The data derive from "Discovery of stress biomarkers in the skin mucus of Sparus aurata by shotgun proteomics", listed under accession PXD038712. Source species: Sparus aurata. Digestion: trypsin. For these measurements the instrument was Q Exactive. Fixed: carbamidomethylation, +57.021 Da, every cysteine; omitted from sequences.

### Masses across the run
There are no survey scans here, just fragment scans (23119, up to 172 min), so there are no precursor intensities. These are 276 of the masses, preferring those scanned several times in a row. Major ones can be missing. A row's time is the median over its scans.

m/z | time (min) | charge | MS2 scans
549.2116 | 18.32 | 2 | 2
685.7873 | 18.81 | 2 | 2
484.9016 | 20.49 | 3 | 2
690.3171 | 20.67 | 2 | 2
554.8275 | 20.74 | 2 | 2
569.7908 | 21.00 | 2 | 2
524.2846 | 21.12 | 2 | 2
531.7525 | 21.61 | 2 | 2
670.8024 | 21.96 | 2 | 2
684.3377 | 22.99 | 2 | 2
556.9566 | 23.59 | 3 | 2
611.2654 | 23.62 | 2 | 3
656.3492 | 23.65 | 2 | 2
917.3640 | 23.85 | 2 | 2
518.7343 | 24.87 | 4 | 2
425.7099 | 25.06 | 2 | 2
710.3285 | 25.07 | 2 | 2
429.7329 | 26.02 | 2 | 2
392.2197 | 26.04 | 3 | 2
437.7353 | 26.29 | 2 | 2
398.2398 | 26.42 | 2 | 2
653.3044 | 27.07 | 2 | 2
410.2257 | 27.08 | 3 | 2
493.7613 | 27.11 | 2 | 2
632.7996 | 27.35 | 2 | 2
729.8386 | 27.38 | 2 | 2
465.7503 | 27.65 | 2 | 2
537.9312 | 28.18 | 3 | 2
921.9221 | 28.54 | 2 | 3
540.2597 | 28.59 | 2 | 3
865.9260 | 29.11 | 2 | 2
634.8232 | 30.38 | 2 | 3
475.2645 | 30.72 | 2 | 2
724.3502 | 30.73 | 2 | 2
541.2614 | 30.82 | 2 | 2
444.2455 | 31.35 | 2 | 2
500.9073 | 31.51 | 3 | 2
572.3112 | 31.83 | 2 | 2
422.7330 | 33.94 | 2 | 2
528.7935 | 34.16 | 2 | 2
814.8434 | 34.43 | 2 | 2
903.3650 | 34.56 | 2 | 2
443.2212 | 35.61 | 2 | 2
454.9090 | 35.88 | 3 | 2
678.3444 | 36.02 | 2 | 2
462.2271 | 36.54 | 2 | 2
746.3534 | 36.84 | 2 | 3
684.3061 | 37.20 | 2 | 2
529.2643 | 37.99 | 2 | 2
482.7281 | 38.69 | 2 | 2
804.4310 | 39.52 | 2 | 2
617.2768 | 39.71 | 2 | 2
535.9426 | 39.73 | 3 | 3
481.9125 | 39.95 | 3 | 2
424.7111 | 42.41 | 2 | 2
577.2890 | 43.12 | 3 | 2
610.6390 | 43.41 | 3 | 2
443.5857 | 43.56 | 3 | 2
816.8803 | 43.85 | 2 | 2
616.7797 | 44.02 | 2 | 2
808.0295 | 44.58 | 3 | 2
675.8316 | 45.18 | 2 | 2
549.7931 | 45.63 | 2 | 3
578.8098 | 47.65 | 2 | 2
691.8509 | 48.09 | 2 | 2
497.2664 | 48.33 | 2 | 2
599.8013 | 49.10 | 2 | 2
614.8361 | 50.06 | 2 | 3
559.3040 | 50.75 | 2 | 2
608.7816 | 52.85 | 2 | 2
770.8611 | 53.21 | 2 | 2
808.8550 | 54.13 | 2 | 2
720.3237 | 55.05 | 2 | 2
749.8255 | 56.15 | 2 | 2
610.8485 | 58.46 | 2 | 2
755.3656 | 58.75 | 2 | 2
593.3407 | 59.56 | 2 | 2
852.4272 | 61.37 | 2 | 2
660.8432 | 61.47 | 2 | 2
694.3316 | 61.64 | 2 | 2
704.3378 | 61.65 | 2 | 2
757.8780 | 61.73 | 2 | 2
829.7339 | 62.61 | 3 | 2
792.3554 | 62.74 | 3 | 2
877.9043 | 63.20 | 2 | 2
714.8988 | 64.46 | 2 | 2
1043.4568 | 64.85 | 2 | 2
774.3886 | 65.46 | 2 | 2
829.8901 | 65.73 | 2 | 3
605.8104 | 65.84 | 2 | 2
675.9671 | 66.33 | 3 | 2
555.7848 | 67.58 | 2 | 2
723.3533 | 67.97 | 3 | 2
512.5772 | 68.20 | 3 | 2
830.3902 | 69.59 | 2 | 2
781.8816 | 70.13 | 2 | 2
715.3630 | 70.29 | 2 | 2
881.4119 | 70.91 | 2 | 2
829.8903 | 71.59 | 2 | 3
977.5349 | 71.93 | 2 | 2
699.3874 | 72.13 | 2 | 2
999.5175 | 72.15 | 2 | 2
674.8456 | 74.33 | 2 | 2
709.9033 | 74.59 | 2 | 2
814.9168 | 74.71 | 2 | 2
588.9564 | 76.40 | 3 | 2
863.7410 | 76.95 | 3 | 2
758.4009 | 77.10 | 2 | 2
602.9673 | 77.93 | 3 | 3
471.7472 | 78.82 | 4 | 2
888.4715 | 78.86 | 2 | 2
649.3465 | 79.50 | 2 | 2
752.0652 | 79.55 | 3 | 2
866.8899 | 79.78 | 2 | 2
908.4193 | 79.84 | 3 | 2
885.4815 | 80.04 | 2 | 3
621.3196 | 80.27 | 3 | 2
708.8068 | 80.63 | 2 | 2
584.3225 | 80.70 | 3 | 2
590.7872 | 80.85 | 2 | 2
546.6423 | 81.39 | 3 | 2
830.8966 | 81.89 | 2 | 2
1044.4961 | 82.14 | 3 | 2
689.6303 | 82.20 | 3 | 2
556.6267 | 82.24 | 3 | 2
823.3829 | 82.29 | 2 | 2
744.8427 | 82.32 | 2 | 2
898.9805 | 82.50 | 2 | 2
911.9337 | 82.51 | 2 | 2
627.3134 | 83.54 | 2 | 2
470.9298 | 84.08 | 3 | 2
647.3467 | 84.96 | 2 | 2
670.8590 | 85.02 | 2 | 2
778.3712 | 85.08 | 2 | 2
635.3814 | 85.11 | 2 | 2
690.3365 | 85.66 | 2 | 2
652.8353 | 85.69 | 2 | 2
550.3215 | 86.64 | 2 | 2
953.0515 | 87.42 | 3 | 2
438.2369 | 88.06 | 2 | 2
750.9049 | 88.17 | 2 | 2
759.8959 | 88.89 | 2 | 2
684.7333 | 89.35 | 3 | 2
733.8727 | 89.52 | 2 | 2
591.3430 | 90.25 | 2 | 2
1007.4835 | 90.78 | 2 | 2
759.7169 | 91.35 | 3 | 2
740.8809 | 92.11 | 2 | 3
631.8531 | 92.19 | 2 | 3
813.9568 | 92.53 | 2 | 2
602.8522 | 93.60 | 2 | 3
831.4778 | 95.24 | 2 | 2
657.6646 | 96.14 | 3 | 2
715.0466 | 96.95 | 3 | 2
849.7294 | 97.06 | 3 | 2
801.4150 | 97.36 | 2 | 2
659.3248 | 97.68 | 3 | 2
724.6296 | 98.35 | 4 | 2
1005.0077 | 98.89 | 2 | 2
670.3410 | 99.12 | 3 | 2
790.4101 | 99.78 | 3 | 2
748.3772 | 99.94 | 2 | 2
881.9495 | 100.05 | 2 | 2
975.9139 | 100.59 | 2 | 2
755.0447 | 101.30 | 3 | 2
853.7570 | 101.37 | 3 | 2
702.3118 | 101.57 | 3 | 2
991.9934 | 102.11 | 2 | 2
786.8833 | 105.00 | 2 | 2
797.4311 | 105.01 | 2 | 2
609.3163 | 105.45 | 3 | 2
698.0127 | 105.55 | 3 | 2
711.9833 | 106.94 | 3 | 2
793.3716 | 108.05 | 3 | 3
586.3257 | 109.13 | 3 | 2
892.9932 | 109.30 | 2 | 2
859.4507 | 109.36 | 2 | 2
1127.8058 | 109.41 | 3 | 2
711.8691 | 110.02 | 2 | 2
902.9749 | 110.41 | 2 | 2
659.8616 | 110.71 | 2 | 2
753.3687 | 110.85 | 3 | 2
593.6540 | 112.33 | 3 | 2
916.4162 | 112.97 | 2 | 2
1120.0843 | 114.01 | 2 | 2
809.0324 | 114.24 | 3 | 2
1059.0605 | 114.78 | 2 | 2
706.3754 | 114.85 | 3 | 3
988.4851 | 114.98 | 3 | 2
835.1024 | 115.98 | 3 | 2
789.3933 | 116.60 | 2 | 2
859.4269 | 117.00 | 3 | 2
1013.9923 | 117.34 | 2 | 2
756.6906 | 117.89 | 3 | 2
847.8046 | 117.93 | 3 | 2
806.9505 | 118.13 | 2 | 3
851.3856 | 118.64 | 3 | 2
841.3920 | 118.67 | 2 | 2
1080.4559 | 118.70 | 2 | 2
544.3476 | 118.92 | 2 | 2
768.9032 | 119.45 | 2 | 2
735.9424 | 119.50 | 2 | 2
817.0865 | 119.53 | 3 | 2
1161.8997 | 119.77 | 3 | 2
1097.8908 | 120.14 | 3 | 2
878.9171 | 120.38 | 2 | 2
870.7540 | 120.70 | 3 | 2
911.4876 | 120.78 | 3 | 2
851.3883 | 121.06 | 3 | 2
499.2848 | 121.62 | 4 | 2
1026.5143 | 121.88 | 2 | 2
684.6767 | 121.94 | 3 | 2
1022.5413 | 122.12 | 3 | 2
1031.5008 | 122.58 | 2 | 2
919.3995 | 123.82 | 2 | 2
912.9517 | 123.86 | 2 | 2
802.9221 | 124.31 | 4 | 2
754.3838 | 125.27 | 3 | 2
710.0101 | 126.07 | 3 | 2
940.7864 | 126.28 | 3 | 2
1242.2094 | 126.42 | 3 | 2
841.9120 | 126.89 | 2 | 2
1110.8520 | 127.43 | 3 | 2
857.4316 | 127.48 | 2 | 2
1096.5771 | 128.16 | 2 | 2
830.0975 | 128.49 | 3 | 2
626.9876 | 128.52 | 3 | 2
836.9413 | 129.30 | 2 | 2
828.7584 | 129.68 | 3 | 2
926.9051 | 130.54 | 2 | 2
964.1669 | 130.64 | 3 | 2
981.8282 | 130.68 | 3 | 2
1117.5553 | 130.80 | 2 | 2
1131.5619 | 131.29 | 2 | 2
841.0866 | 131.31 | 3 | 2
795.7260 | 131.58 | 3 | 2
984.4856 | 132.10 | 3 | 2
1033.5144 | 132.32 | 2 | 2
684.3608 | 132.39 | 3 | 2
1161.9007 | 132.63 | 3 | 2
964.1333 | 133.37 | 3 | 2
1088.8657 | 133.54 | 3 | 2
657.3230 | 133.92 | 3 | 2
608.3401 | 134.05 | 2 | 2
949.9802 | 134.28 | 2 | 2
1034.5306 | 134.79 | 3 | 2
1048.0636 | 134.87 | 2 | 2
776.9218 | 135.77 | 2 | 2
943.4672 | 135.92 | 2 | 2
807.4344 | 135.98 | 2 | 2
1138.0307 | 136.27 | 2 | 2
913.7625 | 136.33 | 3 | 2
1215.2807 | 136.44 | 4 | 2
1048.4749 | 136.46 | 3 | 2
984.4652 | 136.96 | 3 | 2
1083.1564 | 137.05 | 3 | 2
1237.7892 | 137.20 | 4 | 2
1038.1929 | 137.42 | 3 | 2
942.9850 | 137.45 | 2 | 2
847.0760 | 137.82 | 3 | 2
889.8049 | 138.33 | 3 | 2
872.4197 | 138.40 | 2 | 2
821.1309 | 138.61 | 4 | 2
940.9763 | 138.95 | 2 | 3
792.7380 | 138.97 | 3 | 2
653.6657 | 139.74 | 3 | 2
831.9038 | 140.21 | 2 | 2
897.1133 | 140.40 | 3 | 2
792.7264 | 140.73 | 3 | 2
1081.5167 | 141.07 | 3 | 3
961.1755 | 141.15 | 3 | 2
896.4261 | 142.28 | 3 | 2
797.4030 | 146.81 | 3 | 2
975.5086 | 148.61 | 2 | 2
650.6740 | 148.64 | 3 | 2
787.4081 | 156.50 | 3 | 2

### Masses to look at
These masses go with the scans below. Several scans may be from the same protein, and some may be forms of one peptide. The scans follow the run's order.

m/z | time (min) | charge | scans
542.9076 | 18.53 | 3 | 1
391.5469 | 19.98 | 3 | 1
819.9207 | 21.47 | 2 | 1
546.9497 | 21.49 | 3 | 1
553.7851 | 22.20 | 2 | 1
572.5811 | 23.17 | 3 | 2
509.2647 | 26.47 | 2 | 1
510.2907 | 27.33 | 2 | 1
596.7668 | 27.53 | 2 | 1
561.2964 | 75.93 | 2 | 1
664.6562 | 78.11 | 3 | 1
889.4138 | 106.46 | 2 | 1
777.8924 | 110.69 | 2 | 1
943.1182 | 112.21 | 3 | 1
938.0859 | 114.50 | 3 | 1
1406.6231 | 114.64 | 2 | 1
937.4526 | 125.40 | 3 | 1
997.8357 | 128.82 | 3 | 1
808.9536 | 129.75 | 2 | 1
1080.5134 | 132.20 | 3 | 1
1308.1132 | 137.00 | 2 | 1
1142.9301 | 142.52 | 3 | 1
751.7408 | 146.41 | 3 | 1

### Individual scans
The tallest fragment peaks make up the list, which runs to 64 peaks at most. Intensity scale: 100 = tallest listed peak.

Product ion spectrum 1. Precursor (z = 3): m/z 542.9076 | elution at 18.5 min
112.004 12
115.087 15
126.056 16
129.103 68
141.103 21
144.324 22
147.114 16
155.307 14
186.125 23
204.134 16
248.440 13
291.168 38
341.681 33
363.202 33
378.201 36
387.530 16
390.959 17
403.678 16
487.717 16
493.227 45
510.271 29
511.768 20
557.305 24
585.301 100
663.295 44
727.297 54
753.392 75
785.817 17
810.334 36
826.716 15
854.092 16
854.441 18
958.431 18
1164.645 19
Peak annotations: 129.10 y1-H2O+; 147.11 y1+; 186.13 y2-H2O+; 204.13 y2+; 291.17 y3+; 341.68 b6++; 378.20 y4+; 493.23 y5+; 557.31 a5+; 585.30 b5+; 663.30 y7-CH4SO+; 727.30 y7+; 753.39 b7+; 810.33 y8-CH4SO+
Suggested sequence: LGREEPAM(ox)SM(ox)DSSGK
Chance of being right: 99%
Source protein: Coatomer subunit beta' (LOC115572341, A0A671W6E6)

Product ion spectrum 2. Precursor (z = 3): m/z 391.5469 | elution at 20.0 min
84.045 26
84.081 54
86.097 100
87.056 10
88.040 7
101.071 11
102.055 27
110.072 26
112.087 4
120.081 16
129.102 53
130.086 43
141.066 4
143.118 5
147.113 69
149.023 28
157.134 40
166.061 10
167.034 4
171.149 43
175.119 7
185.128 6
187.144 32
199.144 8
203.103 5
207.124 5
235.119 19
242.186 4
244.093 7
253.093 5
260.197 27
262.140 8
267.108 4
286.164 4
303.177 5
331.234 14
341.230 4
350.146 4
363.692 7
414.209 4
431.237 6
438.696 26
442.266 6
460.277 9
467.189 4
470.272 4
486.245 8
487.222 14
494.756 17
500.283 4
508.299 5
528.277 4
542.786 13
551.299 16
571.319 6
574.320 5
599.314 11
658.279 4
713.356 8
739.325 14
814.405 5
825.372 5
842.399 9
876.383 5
Peak annotations: 84.05 E-H2O immonium; 84.08 K-NH3 immonium; 86.10 L/I immonium; 87.06 N immonium; 102.06 E immonium; 112.09 R-NH3 immonium; 129.10 y1-H2O+; 130.09 y1-NH3+; 147.11 y1+; 157.13 a2+; 185.13 b2+; 242.19 y2-H2O+; 244.09 int. EN; 260.20 y2+; 331.23 y3+; 341.23 b3+; 442.27 y4-H2O+; 460.28 y4+; 470.27 b4+; 486.25 y8-NH3++; 494.76 y8++; 528.28 int. LREE; 542.79 y9-NH3++; 551.30 y9++; 571.32 a5+; 574.32 y5+; 599.31 b5+; 713.36 b6+; 814.41 a7+; 825.37 b7-NH3+; 842.40 b7+
Suggested sequence: ALREENEALK
Chance of being right: 99%
Source protein: Kinectin 1 (KTN1, A0A671USY5)

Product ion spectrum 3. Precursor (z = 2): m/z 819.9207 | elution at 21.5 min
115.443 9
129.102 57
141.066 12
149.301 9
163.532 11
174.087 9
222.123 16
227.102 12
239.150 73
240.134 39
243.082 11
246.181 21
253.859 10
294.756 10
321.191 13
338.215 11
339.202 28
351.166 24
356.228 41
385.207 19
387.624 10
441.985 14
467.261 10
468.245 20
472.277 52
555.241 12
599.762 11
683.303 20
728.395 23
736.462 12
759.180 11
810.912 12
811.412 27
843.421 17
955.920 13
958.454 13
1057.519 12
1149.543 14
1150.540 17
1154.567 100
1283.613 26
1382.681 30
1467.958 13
Peak annotations: 129.10 y1-H2O+; 227.10 int. EP; 239.15 b2-H2O+; 240.13 b2-NH3+; 246.18 y2+; 338.22 b3-H2O+; 339.20 b3-NH3+; 356.23 b3+; 467.26 b4-H2O+; 468.25 b4-NH3+; 472.28 y4+; 555.24 int. PVDDQ; 683.30 int. PVDDQQ; 728.40 y6+; 810.91 precursor-H2O++; 811.41 precursor-NH3++; 843.42 y7+; 958.45 y8+; 1057.52 y9+; 1150.54 b10-NH3+; 1154.57 y10+; 1283.61 y11+; 1382.68 y12+
Suggested sequence: QKVEPVDDQQPEVK
Chance of being right: 99%
Source protein: Kinectin 1 (KTN1, A0A671USY5)

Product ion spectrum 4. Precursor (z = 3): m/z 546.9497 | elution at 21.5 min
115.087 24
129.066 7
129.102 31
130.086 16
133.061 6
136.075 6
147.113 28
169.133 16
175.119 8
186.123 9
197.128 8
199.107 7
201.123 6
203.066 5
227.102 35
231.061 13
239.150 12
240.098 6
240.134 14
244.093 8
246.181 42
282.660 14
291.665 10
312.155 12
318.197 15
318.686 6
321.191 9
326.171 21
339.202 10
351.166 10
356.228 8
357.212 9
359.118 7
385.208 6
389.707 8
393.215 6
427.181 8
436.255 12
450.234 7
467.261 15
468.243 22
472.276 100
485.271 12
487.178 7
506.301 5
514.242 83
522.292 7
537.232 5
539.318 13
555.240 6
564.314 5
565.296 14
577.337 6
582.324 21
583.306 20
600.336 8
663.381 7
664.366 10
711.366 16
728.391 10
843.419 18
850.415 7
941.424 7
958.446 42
Same neutral mass as scan 3, in a different charge state and at about the same time. Shared peaks include that scan's b3+, y2+, y4+, y6+, y7+ and y8+.
Peak annotations: 129.10 y1-H2O+; 130.09 y1-NH3+; 147.11 y1+; 169.13 int. PV-CO; 197.13 int. PV; 199.11 int. EP-CO; 203.07 int. DD-CO; 227.10 int. EP; 231.06 int. DD; 239.15 b2-H2O+; 240.13 b2-NH3+; 244.09 int. DQ; 246.18 y2+; 282.66 b5-H2O++; 291.67 b5++; 312.16 int. PVD; 326.17 int. VEP; 339.20 b3-NH3+; 356.23 b3+; 357.21 y3-H2O+; 359.12 int. DDQ; 389.71 b7-H2O++; 427.18 int. PVDD; 467.26 b4-H2O+; 468.24 b4-NH3+; 472.28 y4+; 485.27 b4+; 487.18 int. DDQQ; 555.24 int. PVDDQ; 564.31 b5-H2O+; 565.30 b5-NH3+; 582.32 b5+; 583.31 y5-NH3+; 600.34 y5+; 663.38 b6-H2O+; 664.37 b6-NH3+; 711.37 y6-NH3+; 728.39 y6+; 843.42 y7+; 941.42 y8-NH3+; 958.45 y8+
Suggested sequence: QKVEPVDDQQPEVK
Chance of being right: 99%
Source protein: Kinectin 1 (KTN1, A0A671USY5)

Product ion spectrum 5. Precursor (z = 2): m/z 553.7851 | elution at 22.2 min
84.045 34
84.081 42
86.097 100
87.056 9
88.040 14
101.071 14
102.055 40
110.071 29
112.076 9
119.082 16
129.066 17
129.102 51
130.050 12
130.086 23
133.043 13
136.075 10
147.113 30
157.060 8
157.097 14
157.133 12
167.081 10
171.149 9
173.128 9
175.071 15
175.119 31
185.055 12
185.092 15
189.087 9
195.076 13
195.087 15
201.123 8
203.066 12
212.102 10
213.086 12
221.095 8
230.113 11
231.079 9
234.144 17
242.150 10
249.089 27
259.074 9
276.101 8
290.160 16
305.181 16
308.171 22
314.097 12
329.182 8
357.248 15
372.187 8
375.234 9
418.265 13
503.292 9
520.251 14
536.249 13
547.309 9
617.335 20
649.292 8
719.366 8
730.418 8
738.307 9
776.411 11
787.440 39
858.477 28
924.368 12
Peak annotations: 84.05 Q-NH3 immonium; 86.10 L/I immonium; 87.06 N immonium; 101.07 Q immonium; 175.12 y1+; 185.09 b2-CH4SO+; 212.10 int. TAG-H2O; 221.10 a2+; 230.11 int. TAG; 231.08 b2-H2O+; 242.15 int. AGL; 249.09 b2+; 329.18 int. QTV; 375.23 y3+; 503.29 y4+; 617.34 y5+; 730.42 y6+; 787.44 y7+; 858.48 y8+
Suggested sequence: M(ox)TAGLNQTVR
Chance of being right: 99%
Source protein: Kinectin 1 (KTN1, A0A671USY5)

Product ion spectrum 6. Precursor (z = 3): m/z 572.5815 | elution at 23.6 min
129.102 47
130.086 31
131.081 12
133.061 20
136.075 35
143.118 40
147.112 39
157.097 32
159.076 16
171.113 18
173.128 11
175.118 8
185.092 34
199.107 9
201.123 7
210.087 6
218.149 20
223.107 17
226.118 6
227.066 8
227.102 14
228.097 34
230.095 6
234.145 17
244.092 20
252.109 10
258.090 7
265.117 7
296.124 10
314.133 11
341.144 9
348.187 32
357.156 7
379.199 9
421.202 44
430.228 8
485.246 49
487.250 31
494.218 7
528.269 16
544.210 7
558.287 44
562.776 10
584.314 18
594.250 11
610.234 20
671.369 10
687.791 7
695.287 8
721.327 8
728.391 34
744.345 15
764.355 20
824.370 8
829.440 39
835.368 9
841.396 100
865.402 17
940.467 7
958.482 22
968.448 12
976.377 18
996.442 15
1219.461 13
Peak annotations: 129.10 y1-H2O+; 130.09 y1-NH3+; 136.08 Y immonium; 147.11 y1+; 199.11 y3++; 234.15 y2+; 265.12 a2+; 379.20 y3-H2O+; 494.22 y8-H2O++; 824.37 y7-H2O+
Suggested sequence: YEECKYEGCVYSK as its M+1 isotope
Chance of being right: 50%
Source protein: Castor zinc finger 1 (CASZ1, A0A671V1V6), if the peptide is right

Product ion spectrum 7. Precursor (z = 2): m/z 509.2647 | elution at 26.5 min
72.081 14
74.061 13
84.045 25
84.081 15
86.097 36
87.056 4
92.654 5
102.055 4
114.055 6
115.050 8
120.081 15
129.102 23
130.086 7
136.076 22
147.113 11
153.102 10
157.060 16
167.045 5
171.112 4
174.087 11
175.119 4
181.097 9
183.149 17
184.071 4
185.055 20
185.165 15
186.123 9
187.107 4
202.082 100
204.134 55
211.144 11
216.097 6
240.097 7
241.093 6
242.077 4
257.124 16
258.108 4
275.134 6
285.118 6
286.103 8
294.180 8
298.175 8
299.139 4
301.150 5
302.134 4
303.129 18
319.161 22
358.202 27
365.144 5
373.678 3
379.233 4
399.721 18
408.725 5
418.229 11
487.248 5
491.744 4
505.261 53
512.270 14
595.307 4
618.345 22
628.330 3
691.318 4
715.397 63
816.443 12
Peak annotations: 72.08 V immonium; 74.06 T immonium; 84.08 K-NH3 immonium; 86.10 L/I immonium; 87.06 N immonium; 129.10 y1-H2O+; 130.09 y1-NH3+; 147.11 y1+; 174.09 a2+; 183.15 int. PI-CO; 184.07 b2-H2O+; 185.06 b2-NH3+; 186.12 y2-H2O+; 187.11 y2-NH3+; 202.08 b2+; 204.13 y2+; 211.14 int. PI; 216.10 int. NT; 275.13 a3+; 285.12 b3-H2O+; 286.10 b3-NH3+; 298.18 int. PIS; 301.15 y3-H2O+; 302.13 y3-NH3+; 303.13 b3+; 319.16 y3+; 358.20 y7++; 399.72 y8-H2O++; 408.73 y8++; 418.23 y4+; 487.25 y5-H2O+; 505.26 y5+; 512.27 int. PISVD; 618.35 y6+; 715.40 y7+; 816.44 y8+
Suggested sequence: SNTPISVDGK
Chance of being right: 99%
Source protein: Glucose-6-phosphate isomerase (GPI, A0A671TGH4)

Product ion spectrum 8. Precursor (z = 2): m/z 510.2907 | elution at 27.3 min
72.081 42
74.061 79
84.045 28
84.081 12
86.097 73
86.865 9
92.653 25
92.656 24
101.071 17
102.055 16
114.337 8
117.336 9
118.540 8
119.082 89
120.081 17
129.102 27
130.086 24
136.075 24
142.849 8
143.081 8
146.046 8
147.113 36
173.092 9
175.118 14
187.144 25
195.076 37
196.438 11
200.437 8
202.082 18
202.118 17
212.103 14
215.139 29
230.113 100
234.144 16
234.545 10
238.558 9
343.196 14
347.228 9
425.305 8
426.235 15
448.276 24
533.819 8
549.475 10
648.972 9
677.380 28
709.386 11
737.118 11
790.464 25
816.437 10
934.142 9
Peak annotations: 74.06 a1+; 84.05 Q-NH3 immonium; 84.08 K-NH3 immonium; 86.10 L/I immonium; 101.07 Q immonium; 129.10 y1-H2O+; 130.09 y1-NH3+; 147.11 y1+; 187.14 int. LT-CO; 202.12 a2+; 212.10 b2-H2O+; 215.14 int. LT; 230.11 b2+; 234.14 y2+; 343.20 b3+; 347.23 y3+; 426.24 b4-H2O+; 448.28 y4+; 677.38 y6+; 790.46 y7+
Suggested sequence: TQLTQTLSK
Chance of being right: 99%
Source protein: Kinectin 1 (KTN1, A0A671USY5)

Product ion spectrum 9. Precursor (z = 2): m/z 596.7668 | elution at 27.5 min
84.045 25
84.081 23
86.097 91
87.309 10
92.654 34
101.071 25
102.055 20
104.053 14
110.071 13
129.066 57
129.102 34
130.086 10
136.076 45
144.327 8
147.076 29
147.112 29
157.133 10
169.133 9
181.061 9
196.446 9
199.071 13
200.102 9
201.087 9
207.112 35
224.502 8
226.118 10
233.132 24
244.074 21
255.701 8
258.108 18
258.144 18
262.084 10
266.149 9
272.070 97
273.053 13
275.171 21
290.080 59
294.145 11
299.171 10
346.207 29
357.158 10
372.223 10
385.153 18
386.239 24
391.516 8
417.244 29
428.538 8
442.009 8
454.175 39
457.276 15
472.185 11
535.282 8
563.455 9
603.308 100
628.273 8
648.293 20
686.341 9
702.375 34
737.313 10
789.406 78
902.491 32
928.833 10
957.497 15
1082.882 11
Peak annotations: 84.05 E-H2O immonium; 84.08 K-NH3 immonium; 101.07 a1+; 102.06 E immonium; 104.05 M immonium; 129.10 y1-H2O+; 130.09 y1-NH3+; 147.11 y1+; 258.11 b2+; 258.14 y2-NH3+; 275.17 y2+; 346.21 y3+; 417.24 y4+
Suggested sequence: QEDQM(ox)QAAQK
Chance of being right: 90%
Source protein: PX domain-containing protein (snx11, A0A671WUH3)

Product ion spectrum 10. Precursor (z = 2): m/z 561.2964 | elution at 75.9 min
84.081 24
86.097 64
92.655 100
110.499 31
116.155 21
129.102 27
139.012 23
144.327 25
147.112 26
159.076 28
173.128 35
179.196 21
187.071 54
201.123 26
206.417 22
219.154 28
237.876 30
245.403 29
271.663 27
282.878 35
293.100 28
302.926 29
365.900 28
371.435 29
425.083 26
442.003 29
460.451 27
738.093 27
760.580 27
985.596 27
Peak annotations: none
Suggested sequence: no peptide assigned

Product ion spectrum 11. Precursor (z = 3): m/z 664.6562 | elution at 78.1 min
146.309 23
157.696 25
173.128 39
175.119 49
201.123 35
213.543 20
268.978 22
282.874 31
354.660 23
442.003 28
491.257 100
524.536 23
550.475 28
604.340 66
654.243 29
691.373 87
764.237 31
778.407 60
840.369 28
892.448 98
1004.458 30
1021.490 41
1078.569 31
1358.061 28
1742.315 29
Peak annotations: 173.13 a2+; 175.12 y1+; 201.12 b2+; 491.26 y4+; 604.34 y5+; 691.37 y6+; 778.41 y7+; 840.37 b8-H2O+; 892.45 y8+; 1004.46 y9-NH3+; 1021.49 y9+
Suggested sequence: VTDNADELIENSSLTSQR
Chance of being right: 90%
Source protein: Kinectin 1 (KTN1, A0A671USY5)

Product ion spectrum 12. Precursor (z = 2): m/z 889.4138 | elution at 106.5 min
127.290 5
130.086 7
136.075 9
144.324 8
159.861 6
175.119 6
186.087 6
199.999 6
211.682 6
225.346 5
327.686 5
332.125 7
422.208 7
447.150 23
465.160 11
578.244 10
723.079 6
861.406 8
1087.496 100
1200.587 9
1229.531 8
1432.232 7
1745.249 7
Peak annotations: 175.12 y1+; 447.15 b4-H2O+; 465.16 b4+; 578.24 b5+; 861.41 y8+; 1087.50 y10+; 1200.59 y11+
Suggested sequence: DDFSLIPEGVNGTEER
Chance of being right: 90%
Source protein: Dihydropyrimidinase like 2b (DPYSL2, A0A671Z2J7)

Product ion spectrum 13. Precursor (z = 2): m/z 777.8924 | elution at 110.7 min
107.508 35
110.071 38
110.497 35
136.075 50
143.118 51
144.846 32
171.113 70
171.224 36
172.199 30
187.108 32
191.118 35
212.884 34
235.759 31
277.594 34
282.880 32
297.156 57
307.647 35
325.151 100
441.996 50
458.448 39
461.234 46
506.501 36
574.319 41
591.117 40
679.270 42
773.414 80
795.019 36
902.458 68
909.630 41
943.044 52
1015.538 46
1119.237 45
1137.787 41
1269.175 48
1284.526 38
Peak annotations: 297.16 a3+; 325.15 b3+; 461.23 y4+; 574.32 y5+; 773.41 y7+; 902.46 y8+; 1015.54 y9+
Suggested sequence: (pyro)-QNVSQLEAQLQDAK
Chance of being right: 90%
Source protein: Kinectin 1 (KTN1, A0A671USY5)

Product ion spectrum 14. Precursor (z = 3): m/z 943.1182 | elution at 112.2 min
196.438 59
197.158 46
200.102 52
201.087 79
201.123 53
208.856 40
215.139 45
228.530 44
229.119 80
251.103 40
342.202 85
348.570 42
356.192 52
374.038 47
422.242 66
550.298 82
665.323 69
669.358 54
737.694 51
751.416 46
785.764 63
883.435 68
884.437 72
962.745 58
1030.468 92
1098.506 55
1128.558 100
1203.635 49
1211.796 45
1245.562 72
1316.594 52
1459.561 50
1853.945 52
Peak annotations: 201.09 b2+; 356.19 int. IQN; 422.24 y3+; 550.30 y4+; 665.32 y5+; 669.36 b6+; 883.44 y7+; 884.44 y7+ isotope; 1030.47 y8+; 1245.56 y10+; 1316.59 y11+
Suggested sequence: AEIQNLQAQISDQAASQM(ox)AFDQFQK as its M+1 isotope
Chance of being right: 90%
Source protein: Kinectin 1 (KTN1, A0A671USY5)

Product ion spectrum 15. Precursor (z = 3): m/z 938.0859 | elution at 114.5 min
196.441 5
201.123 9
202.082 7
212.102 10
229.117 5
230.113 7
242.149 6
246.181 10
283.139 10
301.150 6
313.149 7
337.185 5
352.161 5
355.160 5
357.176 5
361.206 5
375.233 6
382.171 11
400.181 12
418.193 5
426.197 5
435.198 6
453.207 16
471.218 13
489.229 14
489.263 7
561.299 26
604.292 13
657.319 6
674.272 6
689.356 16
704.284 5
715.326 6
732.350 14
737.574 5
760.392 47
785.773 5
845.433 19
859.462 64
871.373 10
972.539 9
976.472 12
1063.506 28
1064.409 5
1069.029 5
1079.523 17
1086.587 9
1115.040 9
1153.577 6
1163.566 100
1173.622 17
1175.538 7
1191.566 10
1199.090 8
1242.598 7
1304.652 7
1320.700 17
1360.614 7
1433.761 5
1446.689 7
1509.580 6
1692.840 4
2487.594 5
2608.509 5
Peak annotations: 202.08 b2+; 246.18 y2+; 361.21 y3+; 489.26 y4+; 604.29 y5+; 674.27 b7+; 715.33 y6-NH3+; 732.35 y6+; 845.43 y7+; 976.47 y8+; 1063.51 y9+; 1064.41 b11+; 1191.57 y10+; 1304.65 y11+
Suggested sequence: SNSADQASSESTVEDLQSMIQDQDVK
Chance of being right: 99%
Source protein: Kinectin 1 (KTN1, A0A671USY5)

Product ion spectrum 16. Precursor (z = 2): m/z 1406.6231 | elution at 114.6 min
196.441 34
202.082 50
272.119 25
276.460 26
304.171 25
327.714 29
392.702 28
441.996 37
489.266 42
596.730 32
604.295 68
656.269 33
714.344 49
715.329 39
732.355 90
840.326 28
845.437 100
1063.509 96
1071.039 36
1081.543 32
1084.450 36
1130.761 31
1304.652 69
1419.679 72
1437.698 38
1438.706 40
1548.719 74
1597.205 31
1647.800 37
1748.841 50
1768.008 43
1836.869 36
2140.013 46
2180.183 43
Same neutral mass as scan 15, at another charge and at about the same time. Recurring here: that scan's b2+, y4+, y5+, y6+, y7+, y9+ and y11+.
Peak annotations: 202.08 b2+; 489.27 y4+; 604.30 y5+; 656.27 b7-H2O+; 714.34 y6-H2O+; 715.33 y6-NH3+; 732.36 y6+; 845.44 y7+; 1063.51 y9+; 1304.65 y11+; 1419.68 y12+; 1548.72 y13+; 1647.80 y14+; 1748.84 y15+
Suggested sequence: SNSADQASSESTVEDLQSMIQDQDVK
Chance of being right: 90%
Source protein: Kinectin 1 (KTN1, A0A671USY5)

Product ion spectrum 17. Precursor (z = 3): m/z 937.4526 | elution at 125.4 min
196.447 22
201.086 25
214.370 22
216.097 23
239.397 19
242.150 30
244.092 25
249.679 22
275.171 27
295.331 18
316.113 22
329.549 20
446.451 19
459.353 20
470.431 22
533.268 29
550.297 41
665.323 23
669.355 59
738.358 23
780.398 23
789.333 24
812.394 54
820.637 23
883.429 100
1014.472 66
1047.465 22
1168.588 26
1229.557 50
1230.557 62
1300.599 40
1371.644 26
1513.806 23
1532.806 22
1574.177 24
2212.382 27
Peak annotations: 201.09 b2+; 216.10 int. SQ; 242.15 int. IQ; 244.09 int. DQ; 275.17 y2+; 533.27 y4-NH3+; 550.30 y4+; 665.32 y5+; 669.36 b6+; 812.39 y6+; 883.43 y7+; 1014.47 y8+; 1229.56 y10+; 1230.56 y10+ isotope; 1300.60 y11+; 1371.64 y12+
Suggested sequence: AEIQNLQAQISDQAASQMAFDQFQK
Chance of being right: 90%
Source protein: Kinectin 1 (KTN1, A0A671USY5)

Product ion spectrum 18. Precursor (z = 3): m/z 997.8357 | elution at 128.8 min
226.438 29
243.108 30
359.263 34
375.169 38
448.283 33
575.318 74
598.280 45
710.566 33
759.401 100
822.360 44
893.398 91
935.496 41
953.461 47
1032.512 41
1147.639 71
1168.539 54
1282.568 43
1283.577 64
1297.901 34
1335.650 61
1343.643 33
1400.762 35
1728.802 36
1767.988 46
Peak annotations: 822.36 y7+; 893.40 y8+; 935.50 b9+; 1147.64 b11+; 1168.54 y10+; 1282.57 y11+; 1283.58 y11+ isotope
Suggested sequence: LVTVVHGNDLVNTSFLNFQAMQEDTAK
Chance of being right: 60%
Source protein: 1-phosphatidylinositol 4,5-bisphosphate phosphodiesterase (PLCB3, A0A671Z142), if the peptide is right

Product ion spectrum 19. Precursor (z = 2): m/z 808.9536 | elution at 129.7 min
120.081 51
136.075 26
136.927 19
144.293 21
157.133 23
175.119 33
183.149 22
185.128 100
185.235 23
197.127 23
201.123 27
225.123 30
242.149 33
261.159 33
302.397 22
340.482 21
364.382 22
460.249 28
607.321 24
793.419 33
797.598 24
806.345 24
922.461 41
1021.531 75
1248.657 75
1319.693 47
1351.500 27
Peak annotations: 120.08 F immonium; 157.13 a2+; 175.12 y1+; 185.13 b2+; 242.15 int. IAG; 460.25 y4+; 607.32 y5+; 793.42 y7+; 922.46 y8+; 1021.53 y9+; 1248.66 y12+; 1319.69 y13+
Suggested sequence: ALIAGGLVESVFSPTR
Chance of being right: 99%
Source protein: F-box protein 22 (FBXO22, A0A671WF76)

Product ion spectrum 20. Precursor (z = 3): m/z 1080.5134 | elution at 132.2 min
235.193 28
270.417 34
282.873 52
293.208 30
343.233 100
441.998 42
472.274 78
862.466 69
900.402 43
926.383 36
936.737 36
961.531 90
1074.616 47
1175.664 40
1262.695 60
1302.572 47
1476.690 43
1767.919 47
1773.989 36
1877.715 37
Peak annotations: 343.23 y3+; 472.27 y4+; 862.47 y7+; 900.40 b9+; 961.53 y8+; 1074.62 y9+; 1175.66 y10+; 1262.70 y11+; 1302.57 b13+
Suggested sequence: KPNSDEGTASSEVNATEEMSTLVNYIEPVK
Chance of being right: 90%
Source protein: 1-phosphatidylinositol 4,5-bisphosphate phosphodiesterase (PLCB3, A0A671Z142)

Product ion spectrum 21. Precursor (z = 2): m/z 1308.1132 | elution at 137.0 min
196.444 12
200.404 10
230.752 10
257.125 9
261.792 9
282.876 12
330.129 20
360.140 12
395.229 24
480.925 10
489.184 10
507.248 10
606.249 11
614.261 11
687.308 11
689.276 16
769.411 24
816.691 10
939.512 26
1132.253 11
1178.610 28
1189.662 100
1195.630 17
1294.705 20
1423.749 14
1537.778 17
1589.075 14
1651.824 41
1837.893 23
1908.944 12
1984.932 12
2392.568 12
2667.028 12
Peak annotations: 257.13 int. QQ; 330.13 int. EEA; 360.14 b3+; 395.23 y3+; 489.18 b4+; 689.28 b6-H2O+; 769.41 y7+; 939.51 y9+; 1178.61 y11-NH3+; 1195.63 y11+; 1294.71 y12+; 1423.75 y13+; 1537.78 y14+; 1651.82 y15+; 1837.89 y16+; 1908.94 y17+
Suggested sequence: TEEEAFAWNNEVQQGLSSSIFTK
Chance of being right: 99%
Source protein: aldehyde dehydrogenase (NAD(+)) (ALDH7A1, A0A671URL5)

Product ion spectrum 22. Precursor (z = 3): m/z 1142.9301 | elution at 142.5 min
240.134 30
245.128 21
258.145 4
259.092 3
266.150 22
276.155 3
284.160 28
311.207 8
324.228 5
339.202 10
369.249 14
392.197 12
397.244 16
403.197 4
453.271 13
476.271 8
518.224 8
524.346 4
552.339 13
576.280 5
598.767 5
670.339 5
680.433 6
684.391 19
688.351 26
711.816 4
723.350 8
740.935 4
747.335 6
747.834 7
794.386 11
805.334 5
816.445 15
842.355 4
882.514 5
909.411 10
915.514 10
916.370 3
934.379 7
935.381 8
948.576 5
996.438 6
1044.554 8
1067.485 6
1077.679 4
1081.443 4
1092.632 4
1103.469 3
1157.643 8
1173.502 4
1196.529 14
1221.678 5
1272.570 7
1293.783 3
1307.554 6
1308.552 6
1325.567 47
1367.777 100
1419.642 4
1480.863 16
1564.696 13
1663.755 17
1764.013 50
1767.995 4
Peak annotations: none
Suggested sequence: no reliable match

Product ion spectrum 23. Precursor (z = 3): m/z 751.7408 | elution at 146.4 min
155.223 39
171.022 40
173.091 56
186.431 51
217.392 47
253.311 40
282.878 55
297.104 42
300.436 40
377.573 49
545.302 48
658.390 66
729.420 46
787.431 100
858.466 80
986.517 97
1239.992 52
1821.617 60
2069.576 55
Peak annotations: 173.09 b2+; 545.30 y4+; 658.39 y5+; 787.43 y6+; 858.47 y7+; 986.52 y8+
Suggested sequence: TAEALEQQLVALQAEIEQLR
Chance of being right: 90%
Source protein: Kinectin 1 (KTN1, A0A671USY5)

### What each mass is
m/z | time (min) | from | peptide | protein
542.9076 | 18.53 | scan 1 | LGREEPAM(ox)SM(ox)DSSGK | Coatomer subunit beta' (A0A671W6E6)
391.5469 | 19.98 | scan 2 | ALREENEALK | KTN1
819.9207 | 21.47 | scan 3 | QKVEPVDDQQPEVK | KTN1
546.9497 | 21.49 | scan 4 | QKVEPVDDQQPEVK | KTN1
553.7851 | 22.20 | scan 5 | M(ox)TAGLNQTVR | KTN1
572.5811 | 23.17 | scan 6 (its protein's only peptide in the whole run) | YEECKYEGCVYSK as its M+1 isotope (only a guess) | CASZ1, if the peptide is right (rests on one peptide)
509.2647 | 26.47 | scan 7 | SNTPISVDGK | GPI
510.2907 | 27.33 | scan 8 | TQLTQTLSK | KTN1
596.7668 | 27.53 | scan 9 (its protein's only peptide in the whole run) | QEDQM(ox)QAAQK | snx11 (rests on one peptide)
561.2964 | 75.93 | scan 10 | no label | -
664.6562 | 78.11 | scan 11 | VTDNADELIENSSLTSQR | KTN1
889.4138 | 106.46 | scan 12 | DDFSLIPEGVNGTEER | DPYSL2
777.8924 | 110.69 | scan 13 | (pyro)-QNVSQLEAQLQDAK | KTN1
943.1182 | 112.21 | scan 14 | AEIQNLQAQISDQAASQM(ox)AFDQFQK as its M+1 isotope | KTN1
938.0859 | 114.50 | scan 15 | SNSADQASSESTVEDLQSMIQDQDVK | KTN1
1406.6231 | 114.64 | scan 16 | SNSADQASSESTVEDLQSMIQDQDVK | KTN1
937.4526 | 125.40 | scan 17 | AEIQNLQAQISDQAASQMAFDQFQK | KTN1
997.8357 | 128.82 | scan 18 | LVTVVHGNDLVNTSFLNFQAMQEDTAK (uncertain) | PLCB3, if the peptide is right
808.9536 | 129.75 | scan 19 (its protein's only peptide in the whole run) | ALIAGGLVESVFSPTR | FBXO22 (rests on one peptide)
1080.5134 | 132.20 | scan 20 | KPNSDEGTASSEVNATEEMSTLVNYIEPVK | PLCB3
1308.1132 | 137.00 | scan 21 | TEEEAFAWNNEVQQGLSSSIFTK | ALDH7A1
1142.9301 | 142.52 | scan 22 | no label | -
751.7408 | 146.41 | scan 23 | TAEALEQQLVALQAEIEQLR | KTN1

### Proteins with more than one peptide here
- Scans 2, 3, 4, 5, 8, 11, 13, 14, 15, 16, 17 and 23: 9 peptides of Kinectin 1 (KTN1, A0A671USY5). These scans cover residues 225-238, 525-538, 702-726, 758-767, 775-800, 821-840, 1139-1147, 1179-1196 and 1205-1214 of its 1242 residues.